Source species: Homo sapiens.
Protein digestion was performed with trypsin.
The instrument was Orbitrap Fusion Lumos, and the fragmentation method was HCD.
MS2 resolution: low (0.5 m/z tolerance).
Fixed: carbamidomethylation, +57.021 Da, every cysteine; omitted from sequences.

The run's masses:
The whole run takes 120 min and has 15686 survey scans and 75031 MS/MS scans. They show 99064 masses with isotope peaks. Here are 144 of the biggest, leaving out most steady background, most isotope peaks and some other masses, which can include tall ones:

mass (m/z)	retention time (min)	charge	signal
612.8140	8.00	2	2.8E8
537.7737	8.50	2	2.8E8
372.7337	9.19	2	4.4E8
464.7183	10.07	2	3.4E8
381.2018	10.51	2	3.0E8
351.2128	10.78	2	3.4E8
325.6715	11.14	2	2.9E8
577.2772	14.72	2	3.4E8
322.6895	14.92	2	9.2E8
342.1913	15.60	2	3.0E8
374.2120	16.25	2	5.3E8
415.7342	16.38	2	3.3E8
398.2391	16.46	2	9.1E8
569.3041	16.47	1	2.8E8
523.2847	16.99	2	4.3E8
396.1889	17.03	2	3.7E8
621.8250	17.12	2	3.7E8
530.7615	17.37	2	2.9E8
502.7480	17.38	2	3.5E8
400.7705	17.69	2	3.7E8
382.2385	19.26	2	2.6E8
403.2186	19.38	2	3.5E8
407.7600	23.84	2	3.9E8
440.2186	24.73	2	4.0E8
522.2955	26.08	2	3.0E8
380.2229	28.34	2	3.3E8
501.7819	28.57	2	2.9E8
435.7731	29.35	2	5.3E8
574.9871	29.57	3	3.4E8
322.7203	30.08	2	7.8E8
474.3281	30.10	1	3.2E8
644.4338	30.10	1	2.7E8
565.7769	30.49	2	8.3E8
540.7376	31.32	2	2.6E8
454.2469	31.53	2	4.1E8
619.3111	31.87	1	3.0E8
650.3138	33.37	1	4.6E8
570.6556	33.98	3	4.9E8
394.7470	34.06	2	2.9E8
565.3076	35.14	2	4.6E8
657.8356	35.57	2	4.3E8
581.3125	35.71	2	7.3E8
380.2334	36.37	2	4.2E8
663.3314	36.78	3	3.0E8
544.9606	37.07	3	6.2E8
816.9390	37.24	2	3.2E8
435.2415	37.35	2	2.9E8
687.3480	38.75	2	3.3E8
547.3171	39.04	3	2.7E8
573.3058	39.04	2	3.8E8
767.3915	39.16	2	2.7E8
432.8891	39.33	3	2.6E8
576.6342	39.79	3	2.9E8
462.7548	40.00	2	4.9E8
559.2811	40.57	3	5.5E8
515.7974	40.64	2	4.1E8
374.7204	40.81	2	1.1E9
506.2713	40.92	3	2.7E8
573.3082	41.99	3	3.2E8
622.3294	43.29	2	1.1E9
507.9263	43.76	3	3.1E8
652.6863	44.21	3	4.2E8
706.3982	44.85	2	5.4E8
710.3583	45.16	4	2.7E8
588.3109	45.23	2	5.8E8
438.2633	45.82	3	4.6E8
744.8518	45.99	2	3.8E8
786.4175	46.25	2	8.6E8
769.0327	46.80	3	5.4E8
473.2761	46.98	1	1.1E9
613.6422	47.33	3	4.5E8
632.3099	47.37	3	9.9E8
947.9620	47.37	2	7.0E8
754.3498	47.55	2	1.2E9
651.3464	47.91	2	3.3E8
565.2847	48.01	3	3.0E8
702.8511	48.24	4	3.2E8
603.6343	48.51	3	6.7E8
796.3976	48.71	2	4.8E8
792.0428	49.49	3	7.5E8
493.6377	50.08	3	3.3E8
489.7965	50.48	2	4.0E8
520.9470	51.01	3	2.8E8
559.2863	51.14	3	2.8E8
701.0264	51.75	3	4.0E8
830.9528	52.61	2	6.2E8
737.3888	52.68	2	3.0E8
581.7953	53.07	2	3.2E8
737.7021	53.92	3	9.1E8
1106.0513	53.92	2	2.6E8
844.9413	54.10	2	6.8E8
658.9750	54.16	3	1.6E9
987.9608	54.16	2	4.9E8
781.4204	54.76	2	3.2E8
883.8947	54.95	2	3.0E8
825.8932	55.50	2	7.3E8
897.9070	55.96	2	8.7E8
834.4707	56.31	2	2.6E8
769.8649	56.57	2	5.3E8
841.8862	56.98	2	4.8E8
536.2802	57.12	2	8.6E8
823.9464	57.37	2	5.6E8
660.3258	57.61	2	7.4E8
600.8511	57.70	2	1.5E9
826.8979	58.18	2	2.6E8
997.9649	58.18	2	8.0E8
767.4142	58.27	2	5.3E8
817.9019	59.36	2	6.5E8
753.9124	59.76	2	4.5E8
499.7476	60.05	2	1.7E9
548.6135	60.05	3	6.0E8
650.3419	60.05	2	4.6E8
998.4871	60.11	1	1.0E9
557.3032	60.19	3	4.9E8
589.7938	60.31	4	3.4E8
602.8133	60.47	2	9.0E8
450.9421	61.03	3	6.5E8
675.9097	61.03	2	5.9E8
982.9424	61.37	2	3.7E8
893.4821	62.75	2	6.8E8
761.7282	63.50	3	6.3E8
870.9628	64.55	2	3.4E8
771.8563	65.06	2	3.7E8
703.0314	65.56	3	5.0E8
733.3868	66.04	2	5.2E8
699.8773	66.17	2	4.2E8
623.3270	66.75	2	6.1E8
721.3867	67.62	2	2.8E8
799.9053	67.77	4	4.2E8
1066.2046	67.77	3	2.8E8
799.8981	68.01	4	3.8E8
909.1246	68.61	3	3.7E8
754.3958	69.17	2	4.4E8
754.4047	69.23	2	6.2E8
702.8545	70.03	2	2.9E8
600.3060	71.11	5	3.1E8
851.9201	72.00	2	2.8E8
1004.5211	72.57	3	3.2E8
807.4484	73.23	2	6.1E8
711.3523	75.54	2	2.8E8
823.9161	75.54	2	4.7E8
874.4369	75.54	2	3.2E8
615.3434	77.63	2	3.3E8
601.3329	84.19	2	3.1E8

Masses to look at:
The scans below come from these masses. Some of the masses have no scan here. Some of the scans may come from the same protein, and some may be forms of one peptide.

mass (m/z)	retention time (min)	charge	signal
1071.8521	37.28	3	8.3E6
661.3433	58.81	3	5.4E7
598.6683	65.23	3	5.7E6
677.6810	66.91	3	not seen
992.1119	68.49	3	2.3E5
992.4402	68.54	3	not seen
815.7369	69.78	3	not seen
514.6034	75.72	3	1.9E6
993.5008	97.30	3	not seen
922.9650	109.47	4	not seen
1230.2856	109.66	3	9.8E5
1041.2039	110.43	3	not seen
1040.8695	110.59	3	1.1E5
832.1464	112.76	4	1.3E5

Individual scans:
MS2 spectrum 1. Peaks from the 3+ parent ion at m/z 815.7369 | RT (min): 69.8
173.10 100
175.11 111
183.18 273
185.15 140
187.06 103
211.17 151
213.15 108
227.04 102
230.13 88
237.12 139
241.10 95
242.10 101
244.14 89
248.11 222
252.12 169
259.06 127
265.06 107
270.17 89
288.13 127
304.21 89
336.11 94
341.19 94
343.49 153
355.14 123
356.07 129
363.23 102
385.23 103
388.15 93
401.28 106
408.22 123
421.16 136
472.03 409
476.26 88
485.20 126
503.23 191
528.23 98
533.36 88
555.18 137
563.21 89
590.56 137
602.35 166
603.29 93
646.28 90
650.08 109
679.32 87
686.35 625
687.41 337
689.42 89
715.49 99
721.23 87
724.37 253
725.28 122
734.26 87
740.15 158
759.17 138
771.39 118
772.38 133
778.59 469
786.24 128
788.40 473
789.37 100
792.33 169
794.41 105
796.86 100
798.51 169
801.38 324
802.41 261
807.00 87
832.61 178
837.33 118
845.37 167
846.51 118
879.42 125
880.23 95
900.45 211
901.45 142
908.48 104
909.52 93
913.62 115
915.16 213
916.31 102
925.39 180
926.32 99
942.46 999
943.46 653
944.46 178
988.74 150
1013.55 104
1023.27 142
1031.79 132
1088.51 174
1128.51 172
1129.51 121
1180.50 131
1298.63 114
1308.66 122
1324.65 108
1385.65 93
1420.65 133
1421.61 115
Plausible peptides: unknown

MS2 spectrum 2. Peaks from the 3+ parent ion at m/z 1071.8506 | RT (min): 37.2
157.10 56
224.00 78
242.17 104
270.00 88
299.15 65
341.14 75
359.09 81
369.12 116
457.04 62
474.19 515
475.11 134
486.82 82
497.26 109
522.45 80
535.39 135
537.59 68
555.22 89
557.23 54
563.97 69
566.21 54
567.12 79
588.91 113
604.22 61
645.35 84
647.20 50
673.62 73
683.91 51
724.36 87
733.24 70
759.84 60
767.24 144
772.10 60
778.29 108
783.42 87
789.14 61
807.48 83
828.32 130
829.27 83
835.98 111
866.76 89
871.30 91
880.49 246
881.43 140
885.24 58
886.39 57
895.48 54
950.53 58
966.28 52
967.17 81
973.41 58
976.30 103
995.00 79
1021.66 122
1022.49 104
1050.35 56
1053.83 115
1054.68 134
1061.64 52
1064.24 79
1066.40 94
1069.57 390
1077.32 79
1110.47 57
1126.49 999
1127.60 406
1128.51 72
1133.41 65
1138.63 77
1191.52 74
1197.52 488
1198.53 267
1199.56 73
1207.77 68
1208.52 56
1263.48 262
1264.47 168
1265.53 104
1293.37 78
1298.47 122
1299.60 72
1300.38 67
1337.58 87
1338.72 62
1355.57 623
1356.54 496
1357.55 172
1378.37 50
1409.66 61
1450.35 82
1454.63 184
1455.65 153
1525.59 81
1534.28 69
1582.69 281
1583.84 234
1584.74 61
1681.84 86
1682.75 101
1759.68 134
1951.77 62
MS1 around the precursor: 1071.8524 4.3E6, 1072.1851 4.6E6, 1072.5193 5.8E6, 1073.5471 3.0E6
Plausible peptides: {"GPSGPP[+15.9949]GPDGNKGEP[+15.9949]GVVGAVGTAGPSGPSGLP[+15.9949]GER": "70%"}
Peaks accounted for:
474.19 → y4
828.32 → y8
885.24 → y9
486.82 → y10++
535.39 → y11++
1126.49 → y12
1197.52 → y13
1298.47 → y14
1355.57 → y15
1454.63 → y16
1525.59 → y17
1582.69 → y18
1681.84 → y19
976.30 → y22++
1409.66 → y31++
242.17 → b3
299.15 → b4
566.21 → b7
778.29 → b9
1077.32 → b12
1263.48 → b14
767.24 → b17++
1759.68 → b20
880.49 → b20++
157.10 → y1-H2O
457.04 → y4-NH3
1337.58 → y15-H2O
224.00 → b3-H2O
807.48 → b18-H2O++
835.98 → b19-H2O++
871.30 → b20-H2O++
475.11 → y4 isotope
829.27 → y8 isotope
1127.60 → y12 isotope
1198.53 → y13 isotope
1264.47 → b14 isotope
1299.60 → y14 isotope
1338.72 → y15-H2O isotope
1356.54 → y15 isotope
1583.84 → y18 isotope
1682.75 → y19 isotope

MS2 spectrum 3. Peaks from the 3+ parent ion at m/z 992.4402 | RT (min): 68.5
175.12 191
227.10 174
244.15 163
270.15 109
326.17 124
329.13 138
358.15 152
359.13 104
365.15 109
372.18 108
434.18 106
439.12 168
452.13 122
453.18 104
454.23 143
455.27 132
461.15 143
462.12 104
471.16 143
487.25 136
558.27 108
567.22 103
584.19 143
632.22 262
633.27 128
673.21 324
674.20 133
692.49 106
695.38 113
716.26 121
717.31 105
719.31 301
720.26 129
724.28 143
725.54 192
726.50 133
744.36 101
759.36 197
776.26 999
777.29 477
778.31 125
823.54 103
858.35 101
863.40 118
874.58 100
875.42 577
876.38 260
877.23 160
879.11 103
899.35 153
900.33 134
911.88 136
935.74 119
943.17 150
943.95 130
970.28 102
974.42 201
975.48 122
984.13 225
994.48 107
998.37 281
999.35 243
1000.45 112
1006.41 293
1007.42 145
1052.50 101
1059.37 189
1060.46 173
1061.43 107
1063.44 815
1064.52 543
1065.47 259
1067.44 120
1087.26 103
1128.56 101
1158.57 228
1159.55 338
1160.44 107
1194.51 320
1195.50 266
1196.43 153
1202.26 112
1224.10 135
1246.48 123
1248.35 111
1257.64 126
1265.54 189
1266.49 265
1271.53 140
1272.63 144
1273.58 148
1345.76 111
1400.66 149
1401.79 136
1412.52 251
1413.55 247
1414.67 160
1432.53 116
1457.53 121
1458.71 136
Plausible peptides: {"FSHDADPEVSYNSIFAMGMVGSGTNNAR with an M+1 precursor": "65%", "FSHDADPEVSYN[+0.9840]SIFAMGMVGSGTNNAR": "10%", "FSHDADPEVSYNSIFAMGMVGSGTN[+0.9840]NAR": "5%"}
Peaks accounted for (top candidate):
175.12 → y1
632.22 → y6
719.31 → y7
776.26 → y8
875.42 → y9
1006.41 → y10
1063.44 → y11
1194.51 → y12
1265.54 → y13
1412.52 → y14
372.18 → b3
244.15 → b4++
673.21 → b6
899.35 → b8
998.37 → b9
1128.56 → b21++
1400.66 → b27++
858.35 → y9-NH3
1067.44 → b10-H2O
1432.53 → b13-NH3
633.27 → y6 isotope
674.20 → b6 isotope
720.26 → y7 isotope
777.29 → y8 isotope
876.38 → y9 isotope
1007.42 → y10 isotope
1064.52 → y11 isotope
1195.50 → y12 isotope
1413.55 → y14 isotope

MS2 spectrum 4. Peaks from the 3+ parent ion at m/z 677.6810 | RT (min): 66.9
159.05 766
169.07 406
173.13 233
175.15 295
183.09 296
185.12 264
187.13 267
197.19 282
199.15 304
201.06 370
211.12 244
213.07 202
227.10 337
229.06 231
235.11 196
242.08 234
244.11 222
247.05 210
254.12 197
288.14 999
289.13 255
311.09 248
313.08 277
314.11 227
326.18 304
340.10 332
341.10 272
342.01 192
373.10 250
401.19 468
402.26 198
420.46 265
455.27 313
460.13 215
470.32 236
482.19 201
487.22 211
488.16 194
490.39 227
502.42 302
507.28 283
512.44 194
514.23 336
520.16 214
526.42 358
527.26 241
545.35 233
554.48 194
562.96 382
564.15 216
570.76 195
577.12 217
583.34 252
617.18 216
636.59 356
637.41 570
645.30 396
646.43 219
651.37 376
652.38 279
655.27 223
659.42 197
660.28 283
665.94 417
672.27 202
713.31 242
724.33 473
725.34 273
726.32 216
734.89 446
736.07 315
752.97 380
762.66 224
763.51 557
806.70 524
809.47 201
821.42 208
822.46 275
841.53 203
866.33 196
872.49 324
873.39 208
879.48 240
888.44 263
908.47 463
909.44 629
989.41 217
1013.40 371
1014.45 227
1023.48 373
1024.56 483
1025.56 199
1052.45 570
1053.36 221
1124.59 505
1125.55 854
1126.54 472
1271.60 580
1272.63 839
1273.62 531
Plausible peptides: none found

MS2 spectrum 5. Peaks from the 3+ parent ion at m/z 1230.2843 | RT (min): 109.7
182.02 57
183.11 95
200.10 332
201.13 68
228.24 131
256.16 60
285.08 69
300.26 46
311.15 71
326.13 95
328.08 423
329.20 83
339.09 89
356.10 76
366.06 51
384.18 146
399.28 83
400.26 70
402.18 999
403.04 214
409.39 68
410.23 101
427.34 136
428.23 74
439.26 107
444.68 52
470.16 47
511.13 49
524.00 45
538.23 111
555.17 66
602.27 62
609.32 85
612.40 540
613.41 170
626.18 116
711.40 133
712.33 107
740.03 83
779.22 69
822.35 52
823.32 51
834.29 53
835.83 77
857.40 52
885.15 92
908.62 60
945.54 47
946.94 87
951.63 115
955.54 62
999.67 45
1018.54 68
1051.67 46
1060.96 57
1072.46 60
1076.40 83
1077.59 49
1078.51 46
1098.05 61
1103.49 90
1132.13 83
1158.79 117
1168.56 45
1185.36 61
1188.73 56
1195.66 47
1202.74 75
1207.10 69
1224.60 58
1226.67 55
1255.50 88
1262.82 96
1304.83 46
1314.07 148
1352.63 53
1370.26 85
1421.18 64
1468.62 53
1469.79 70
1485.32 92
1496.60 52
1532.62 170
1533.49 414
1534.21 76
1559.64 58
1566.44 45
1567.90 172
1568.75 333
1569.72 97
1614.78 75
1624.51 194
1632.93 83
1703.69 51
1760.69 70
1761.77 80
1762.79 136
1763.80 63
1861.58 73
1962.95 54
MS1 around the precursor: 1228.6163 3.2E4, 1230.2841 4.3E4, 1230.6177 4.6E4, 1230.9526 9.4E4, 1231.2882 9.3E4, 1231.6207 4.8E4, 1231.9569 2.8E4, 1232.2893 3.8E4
Plausible peptides: {"AQQVQAPVELYSDWLTVGHVDEFMSFVPIPGTK": "99%"}
Peaks accounted for:
402.18 → y4
612.40 → y6
711.40 → y7
945.54 → y9
1076.40 → y10
1352.63 → y12
1703.69 → y15
1760.69 → y16
1532.62 → y27++
1567.90 → y28++
200.10 → b2
328.08 → b3
427.34 → b4
555.17 → b5
626.18 → b6
822.35 → b8
951.63 → b9
384.18 → y4-H2O
182.02 → b2-H2O
183.11 → b2-NH3
311.15 → b3-NH3
410.23 → b4-NH3
538.23 → b5-NH3
609.32 → b6-NH3
1762.79 → b32-H2O++
300.26 → a3
399.28 → a4
403.04 → y4 isotope
613.41 → y6 isotope
1077.59 → y10 isotope
1761.77 → y16 isotope

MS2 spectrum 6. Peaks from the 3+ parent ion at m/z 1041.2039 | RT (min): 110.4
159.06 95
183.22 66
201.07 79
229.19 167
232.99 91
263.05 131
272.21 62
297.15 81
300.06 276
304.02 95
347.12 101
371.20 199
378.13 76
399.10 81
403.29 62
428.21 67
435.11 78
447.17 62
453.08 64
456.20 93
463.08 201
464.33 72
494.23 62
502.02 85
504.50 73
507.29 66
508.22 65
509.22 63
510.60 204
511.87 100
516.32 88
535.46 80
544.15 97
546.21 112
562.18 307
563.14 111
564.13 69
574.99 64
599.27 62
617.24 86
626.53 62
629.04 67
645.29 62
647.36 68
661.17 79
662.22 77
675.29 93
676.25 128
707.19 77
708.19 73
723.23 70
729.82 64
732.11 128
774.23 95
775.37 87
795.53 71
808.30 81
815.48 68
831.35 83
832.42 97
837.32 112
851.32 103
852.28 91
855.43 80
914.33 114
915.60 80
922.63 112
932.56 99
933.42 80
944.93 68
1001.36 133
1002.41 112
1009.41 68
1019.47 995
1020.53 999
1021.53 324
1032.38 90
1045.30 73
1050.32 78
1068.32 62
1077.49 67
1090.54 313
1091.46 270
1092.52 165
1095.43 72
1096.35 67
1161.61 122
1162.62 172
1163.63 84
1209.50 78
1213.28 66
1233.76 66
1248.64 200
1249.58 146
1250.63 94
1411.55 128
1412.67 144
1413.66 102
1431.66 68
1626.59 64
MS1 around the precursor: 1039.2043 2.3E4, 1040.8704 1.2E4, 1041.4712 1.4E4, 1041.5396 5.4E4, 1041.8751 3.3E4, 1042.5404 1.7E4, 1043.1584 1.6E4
Plausible peptides: {"VEAVYVLGTYLWTDVYSAAPAGAQTFSLK with an M+1 precursor": "90%"}
Peaks accounted for:
347.12 → y3
494.23 → y4
723.23 → y6
851.32 → y8
1019.47 → y10
1090.54 → y11
1161.61 → y12
1248.64 → y13
229.19 → b2
300.06 → b3
399.10 → b4
562.18 → b5
661.17 → b6
831.35 → b8
932.56 → b9
1095.43 → b10
544.15 → b5-H2O
1077.49 → b10-H2O
201.07 → a2
371.20 → a4
1411.55 → y14 or y26++
159.06 → imm W
563.14 → b5 isotope
1091.46 → y11 isotope
1249.58 → y13 isotope

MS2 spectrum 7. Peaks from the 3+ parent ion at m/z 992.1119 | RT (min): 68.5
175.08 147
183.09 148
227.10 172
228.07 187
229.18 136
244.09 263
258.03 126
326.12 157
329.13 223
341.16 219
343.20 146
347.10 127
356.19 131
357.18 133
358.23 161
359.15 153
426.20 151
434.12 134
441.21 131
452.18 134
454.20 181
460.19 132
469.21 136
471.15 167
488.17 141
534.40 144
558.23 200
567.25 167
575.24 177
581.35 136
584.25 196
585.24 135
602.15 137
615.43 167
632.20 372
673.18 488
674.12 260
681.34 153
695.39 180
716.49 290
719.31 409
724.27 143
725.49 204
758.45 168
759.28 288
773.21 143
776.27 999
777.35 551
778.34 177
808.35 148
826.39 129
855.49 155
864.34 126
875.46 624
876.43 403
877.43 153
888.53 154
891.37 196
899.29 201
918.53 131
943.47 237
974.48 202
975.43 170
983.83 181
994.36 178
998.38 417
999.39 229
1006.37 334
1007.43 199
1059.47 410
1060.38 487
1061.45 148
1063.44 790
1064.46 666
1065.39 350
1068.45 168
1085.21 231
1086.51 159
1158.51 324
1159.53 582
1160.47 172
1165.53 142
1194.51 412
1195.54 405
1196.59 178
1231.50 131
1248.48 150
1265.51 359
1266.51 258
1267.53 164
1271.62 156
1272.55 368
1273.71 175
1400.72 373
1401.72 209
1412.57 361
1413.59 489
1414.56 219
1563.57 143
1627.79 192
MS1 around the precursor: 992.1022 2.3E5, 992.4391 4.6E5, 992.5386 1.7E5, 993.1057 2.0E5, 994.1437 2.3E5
Plausible peptides: {"FSHDADPEVSYNSIFAMGMVGSGTNNAR": "99%"}
Peaks accounted for:
175.08 → y1
575.24 → y5
632.20 → y6
719.31 → y7
776.27 → y8
875.46 → y9
1006.37 → y10
1063.44 → y11
1194.51 → y12
1265.51 → y13
1412.57 → y14
864.34 → y17++
244.09 → b4++
558.23 → b5
673.18 → b6
899.29 → b8
998.38 → b9
1248.48 → b11
725.49 → b13++
855.49 → b15++
891.37 → b16++
1400.72 → b27++
228.07 → y2-H2O
759.28 → y8-NH3
469.21 → b4-H2O
674.12 → b6 isotope
777.35 → y8 isotope
876.43 → y9 isotope
999.39 → b9 isotope
1007.43 → y10 isotope
1064.46 → y11 isotope
1266.51 → y13 isotope

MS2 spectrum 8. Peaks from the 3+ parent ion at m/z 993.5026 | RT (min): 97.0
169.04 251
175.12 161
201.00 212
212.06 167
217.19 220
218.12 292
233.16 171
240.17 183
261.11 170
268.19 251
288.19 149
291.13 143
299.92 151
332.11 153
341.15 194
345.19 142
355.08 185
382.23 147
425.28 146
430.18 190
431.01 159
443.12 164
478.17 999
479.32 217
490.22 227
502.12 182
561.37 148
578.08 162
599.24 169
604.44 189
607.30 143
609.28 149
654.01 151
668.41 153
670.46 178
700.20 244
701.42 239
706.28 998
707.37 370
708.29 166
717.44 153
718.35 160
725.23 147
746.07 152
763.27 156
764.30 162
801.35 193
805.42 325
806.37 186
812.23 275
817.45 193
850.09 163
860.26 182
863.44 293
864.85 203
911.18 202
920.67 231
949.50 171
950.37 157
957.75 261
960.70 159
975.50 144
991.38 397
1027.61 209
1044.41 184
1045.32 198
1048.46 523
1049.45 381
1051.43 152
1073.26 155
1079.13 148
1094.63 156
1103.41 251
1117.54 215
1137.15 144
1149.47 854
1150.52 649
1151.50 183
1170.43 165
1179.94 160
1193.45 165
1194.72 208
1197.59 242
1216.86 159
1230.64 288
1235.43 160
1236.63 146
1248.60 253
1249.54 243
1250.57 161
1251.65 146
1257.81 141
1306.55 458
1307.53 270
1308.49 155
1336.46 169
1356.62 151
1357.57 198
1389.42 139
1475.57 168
Plausible peptides: {"IMEGPAFNFLDAPAVR[+0.9840]VTGADVPMPYAK": "98%"}
Peaks accounted for:
218.12 → y2
478.17 → y4
609.28 → y5
706.28 → y6
805.42 → y7
991.38 → y9
1048.46 → y10
1149.47 → y11
1248.60 → y12
1117.54 → y21++
599.24 → b6
860.26 → b8
1235.43 → b11
1306.55 → b12
1137.15 → b22++
718.35 → a7
479.32 → y4 isotope
707.37 → y6 isotope
806.37 → y7 isotope
1049.45 → y10 isotope
1150.52 → y11 isotope
1236.63 → b11 isotope
1249.54 → y12 isotope
1307.53 → b12 isotope

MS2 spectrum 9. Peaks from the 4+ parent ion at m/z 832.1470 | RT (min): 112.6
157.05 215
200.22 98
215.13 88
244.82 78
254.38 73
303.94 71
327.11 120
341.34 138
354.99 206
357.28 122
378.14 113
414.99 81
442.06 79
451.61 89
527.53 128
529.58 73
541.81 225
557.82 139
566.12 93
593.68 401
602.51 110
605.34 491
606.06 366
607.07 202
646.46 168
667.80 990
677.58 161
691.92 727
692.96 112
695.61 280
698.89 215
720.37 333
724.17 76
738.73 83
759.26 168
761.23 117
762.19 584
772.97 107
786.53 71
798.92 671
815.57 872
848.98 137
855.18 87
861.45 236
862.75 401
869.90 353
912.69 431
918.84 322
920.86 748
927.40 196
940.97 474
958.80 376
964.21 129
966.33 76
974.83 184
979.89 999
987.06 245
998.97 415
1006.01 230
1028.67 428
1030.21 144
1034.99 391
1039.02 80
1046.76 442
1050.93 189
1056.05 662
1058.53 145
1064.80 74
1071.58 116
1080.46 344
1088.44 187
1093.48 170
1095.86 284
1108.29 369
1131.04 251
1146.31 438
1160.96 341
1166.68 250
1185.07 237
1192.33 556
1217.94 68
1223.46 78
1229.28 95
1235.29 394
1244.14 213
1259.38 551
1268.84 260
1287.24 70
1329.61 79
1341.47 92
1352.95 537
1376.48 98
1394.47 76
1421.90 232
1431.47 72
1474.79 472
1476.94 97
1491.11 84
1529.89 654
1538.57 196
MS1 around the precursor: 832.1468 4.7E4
Plausible peptides: unassigned

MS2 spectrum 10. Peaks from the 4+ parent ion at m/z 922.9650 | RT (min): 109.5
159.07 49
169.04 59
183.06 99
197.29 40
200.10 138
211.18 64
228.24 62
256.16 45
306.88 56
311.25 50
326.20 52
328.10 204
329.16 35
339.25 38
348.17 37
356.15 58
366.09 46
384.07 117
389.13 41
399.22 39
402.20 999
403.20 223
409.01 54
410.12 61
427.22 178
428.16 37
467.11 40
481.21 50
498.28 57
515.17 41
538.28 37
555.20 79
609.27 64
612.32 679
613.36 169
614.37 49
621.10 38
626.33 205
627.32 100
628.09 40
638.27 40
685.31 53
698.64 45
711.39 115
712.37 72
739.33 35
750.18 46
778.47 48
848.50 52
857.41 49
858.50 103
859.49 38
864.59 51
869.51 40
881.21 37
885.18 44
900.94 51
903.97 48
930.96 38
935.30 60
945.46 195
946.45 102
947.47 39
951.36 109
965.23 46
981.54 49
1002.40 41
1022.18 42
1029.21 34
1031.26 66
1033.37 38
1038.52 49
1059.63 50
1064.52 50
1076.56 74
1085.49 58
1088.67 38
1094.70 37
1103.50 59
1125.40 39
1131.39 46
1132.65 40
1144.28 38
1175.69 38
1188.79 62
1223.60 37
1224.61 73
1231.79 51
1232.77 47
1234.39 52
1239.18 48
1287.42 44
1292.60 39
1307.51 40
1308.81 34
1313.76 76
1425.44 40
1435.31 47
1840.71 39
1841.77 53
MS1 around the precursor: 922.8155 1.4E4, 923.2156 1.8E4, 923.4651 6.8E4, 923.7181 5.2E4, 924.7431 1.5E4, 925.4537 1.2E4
Same neutral mass as scan 5, at another charge and at about the same time. Recurring here: that scan's b5, b6, b9, y4, y6, y7, y9 and y10.
Plausible peptides: {"AQQVQAPVELYSDWLTVGHVDEFMSFVPIPGTK": "99%"}
Peaks accounted for:
402.20 → y4
612.32 → y6
711.39 → y7
356.15 → y7++
858.50 → y8
945.46 → y9
1076.56 → y10
1223.60 → y11
1231.79 → y22++
200.10 → b2
328.10 → b3
427.22 → b4
555.20 → b5
626.33 → b6
951.36 → b9
1064.52 → b10
384.07 → y4-H2O
498.28 → y5-NH3
183.06 → b2-NH3
410.12 → b4-NH3
609.27 → b6-NH3
399.22 → a4
159.07 → imm W
403.20 → y4 isotope
428.16 → b4 isotope
613.36 → y6 isotope
627.32 → b6 isotope
859.49 → y8 isotope
946.45 → y9 isotope

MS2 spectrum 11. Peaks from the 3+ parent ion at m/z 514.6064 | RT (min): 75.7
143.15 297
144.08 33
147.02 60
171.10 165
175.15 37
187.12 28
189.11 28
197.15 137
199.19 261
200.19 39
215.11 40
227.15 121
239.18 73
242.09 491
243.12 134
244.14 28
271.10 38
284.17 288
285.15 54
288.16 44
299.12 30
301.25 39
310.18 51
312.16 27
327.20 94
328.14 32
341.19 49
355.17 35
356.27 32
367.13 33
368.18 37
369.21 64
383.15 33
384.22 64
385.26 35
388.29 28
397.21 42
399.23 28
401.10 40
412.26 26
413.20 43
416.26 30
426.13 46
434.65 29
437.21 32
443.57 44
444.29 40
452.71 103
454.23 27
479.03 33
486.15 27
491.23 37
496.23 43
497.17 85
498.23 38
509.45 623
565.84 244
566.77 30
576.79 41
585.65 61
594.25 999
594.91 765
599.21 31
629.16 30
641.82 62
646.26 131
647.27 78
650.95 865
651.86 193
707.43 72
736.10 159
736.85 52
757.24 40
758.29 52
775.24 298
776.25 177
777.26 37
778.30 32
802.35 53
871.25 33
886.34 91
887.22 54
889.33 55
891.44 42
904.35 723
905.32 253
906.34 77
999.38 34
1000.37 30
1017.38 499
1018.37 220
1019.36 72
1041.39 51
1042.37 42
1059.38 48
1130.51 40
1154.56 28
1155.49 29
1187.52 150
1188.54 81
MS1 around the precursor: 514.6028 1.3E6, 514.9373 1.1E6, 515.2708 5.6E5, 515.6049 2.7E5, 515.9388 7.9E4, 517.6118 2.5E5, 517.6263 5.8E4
Plausible peptides: {"LQLGIEEDLAEPSK": "65%"}
Peaks accounted for:
147.02 → y1
1017.38 → y9
509.45 → y9++
1130.51 → y10
565.84 → y10++
1187.52 → y11
594.25 → y11++
650.95 → y12++
242.09 → b2
355.17 → b3
412.26 → b4
327.20 → a3
497.17 → b9-H2O++ or a5
646.26 → b12-H2O++ or b12-NH3++
1018.37 → y9 isotope
1188.54 → y11 isotope

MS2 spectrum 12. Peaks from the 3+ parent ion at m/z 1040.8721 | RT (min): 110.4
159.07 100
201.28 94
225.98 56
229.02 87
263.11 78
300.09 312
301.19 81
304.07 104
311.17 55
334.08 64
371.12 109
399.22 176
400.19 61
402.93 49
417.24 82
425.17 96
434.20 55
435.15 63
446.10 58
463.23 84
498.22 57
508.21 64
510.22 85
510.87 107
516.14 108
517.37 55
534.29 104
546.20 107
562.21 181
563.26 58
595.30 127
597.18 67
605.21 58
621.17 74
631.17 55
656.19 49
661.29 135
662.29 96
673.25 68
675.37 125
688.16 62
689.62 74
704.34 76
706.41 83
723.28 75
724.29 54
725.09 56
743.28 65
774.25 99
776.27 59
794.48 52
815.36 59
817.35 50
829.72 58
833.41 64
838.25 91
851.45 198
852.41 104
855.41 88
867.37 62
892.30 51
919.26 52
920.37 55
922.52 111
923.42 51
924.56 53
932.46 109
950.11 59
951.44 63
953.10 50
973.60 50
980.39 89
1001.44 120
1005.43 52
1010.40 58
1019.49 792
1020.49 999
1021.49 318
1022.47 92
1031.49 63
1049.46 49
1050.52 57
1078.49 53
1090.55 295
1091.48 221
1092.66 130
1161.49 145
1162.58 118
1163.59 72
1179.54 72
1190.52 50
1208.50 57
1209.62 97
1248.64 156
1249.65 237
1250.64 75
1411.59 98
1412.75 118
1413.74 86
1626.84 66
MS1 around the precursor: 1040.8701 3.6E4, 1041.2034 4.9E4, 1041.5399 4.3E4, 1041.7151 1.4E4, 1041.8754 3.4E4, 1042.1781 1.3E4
Plausible peptides: {"VEAVYVLGTYLWTDVYSAAPAGAQTFSLK": "99%"}
Peaks accounted for:
595.30 → y5
723.28 → y6
794.48 → y7
851.45 → y8
922.52 → y9
1019.49 → y10
510.22 → y10++
1090.55 → y11
1161.49 → y12
1248.64 → y13
1411.59 → y14
229.02 → b2
300.09 → b3
399.22 → b4
562.21 → b5
661.29 → b6
774.25 → b7
932.46 → b9
1208.50 → b11
980.39 → b17++
833.41 → y8-H2O
1001.44 → y10-H2O
534.29 → a5
706.41 → y14++ or y6-NH3
159.07 → imm W
400.19 → b4 isotope
563.26 → b5 isotope
852.41 → y8 isotope
923.42 → y9 isotope
1091.48 → y11 isotope
1162.58 → y12 isotope

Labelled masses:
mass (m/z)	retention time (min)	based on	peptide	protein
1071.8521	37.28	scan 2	GPSGPP[+15.9949]GPDGNKGEP[+15.9949]GVVGAVGTAGPSGPSGLP[+15.9949]GER (uncertain)	COL1A2, if the peptide is right
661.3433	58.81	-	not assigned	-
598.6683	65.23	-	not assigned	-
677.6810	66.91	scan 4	not assigned	-
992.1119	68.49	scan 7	FSHDADPEVSYNSIFAMGMVGSGTNNAR	PSMD2
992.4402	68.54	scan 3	FSHDADPEVSYNSIFAMGMVGSGTNNAR with an M+1 precursor (modification uncertain)	PSMD2
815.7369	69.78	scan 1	not assigned	-
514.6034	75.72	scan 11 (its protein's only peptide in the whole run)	LQLGIEEDLAEPSK (uncertain)	USP48, if the peptide is right (rests on one peptide)
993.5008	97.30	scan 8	IMEGPAFNFLDAPAVR[+0.9840]VTGADVPMPYAK	PDHB
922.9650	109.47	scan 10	AQQVQAPVELYSDWLTVGHVDEFMSFVPIPGTK	PADI2
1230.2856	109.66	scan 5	AQQVQAPVELYSDWLTVGHVDEFMSFVPIPGTK	PADI2
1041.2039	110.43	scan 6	VEAVYVLGTYLWTDVYSAAPAGAQTFSLK with an M+1 precursor	PADI2
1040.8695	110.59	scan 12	VEAVYVLGTYLWTDVYSAAPAGAQTFSLK	PADI2
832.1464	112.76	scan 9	not assigned	-

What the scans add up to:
- Scans 5, 6, 10 and 12: 2 peptides of Protein-arginine deiminase type-2 (PADI2, Q9Y2J8). These scans cover residues 15-43 and 453-485 of its 665 residues.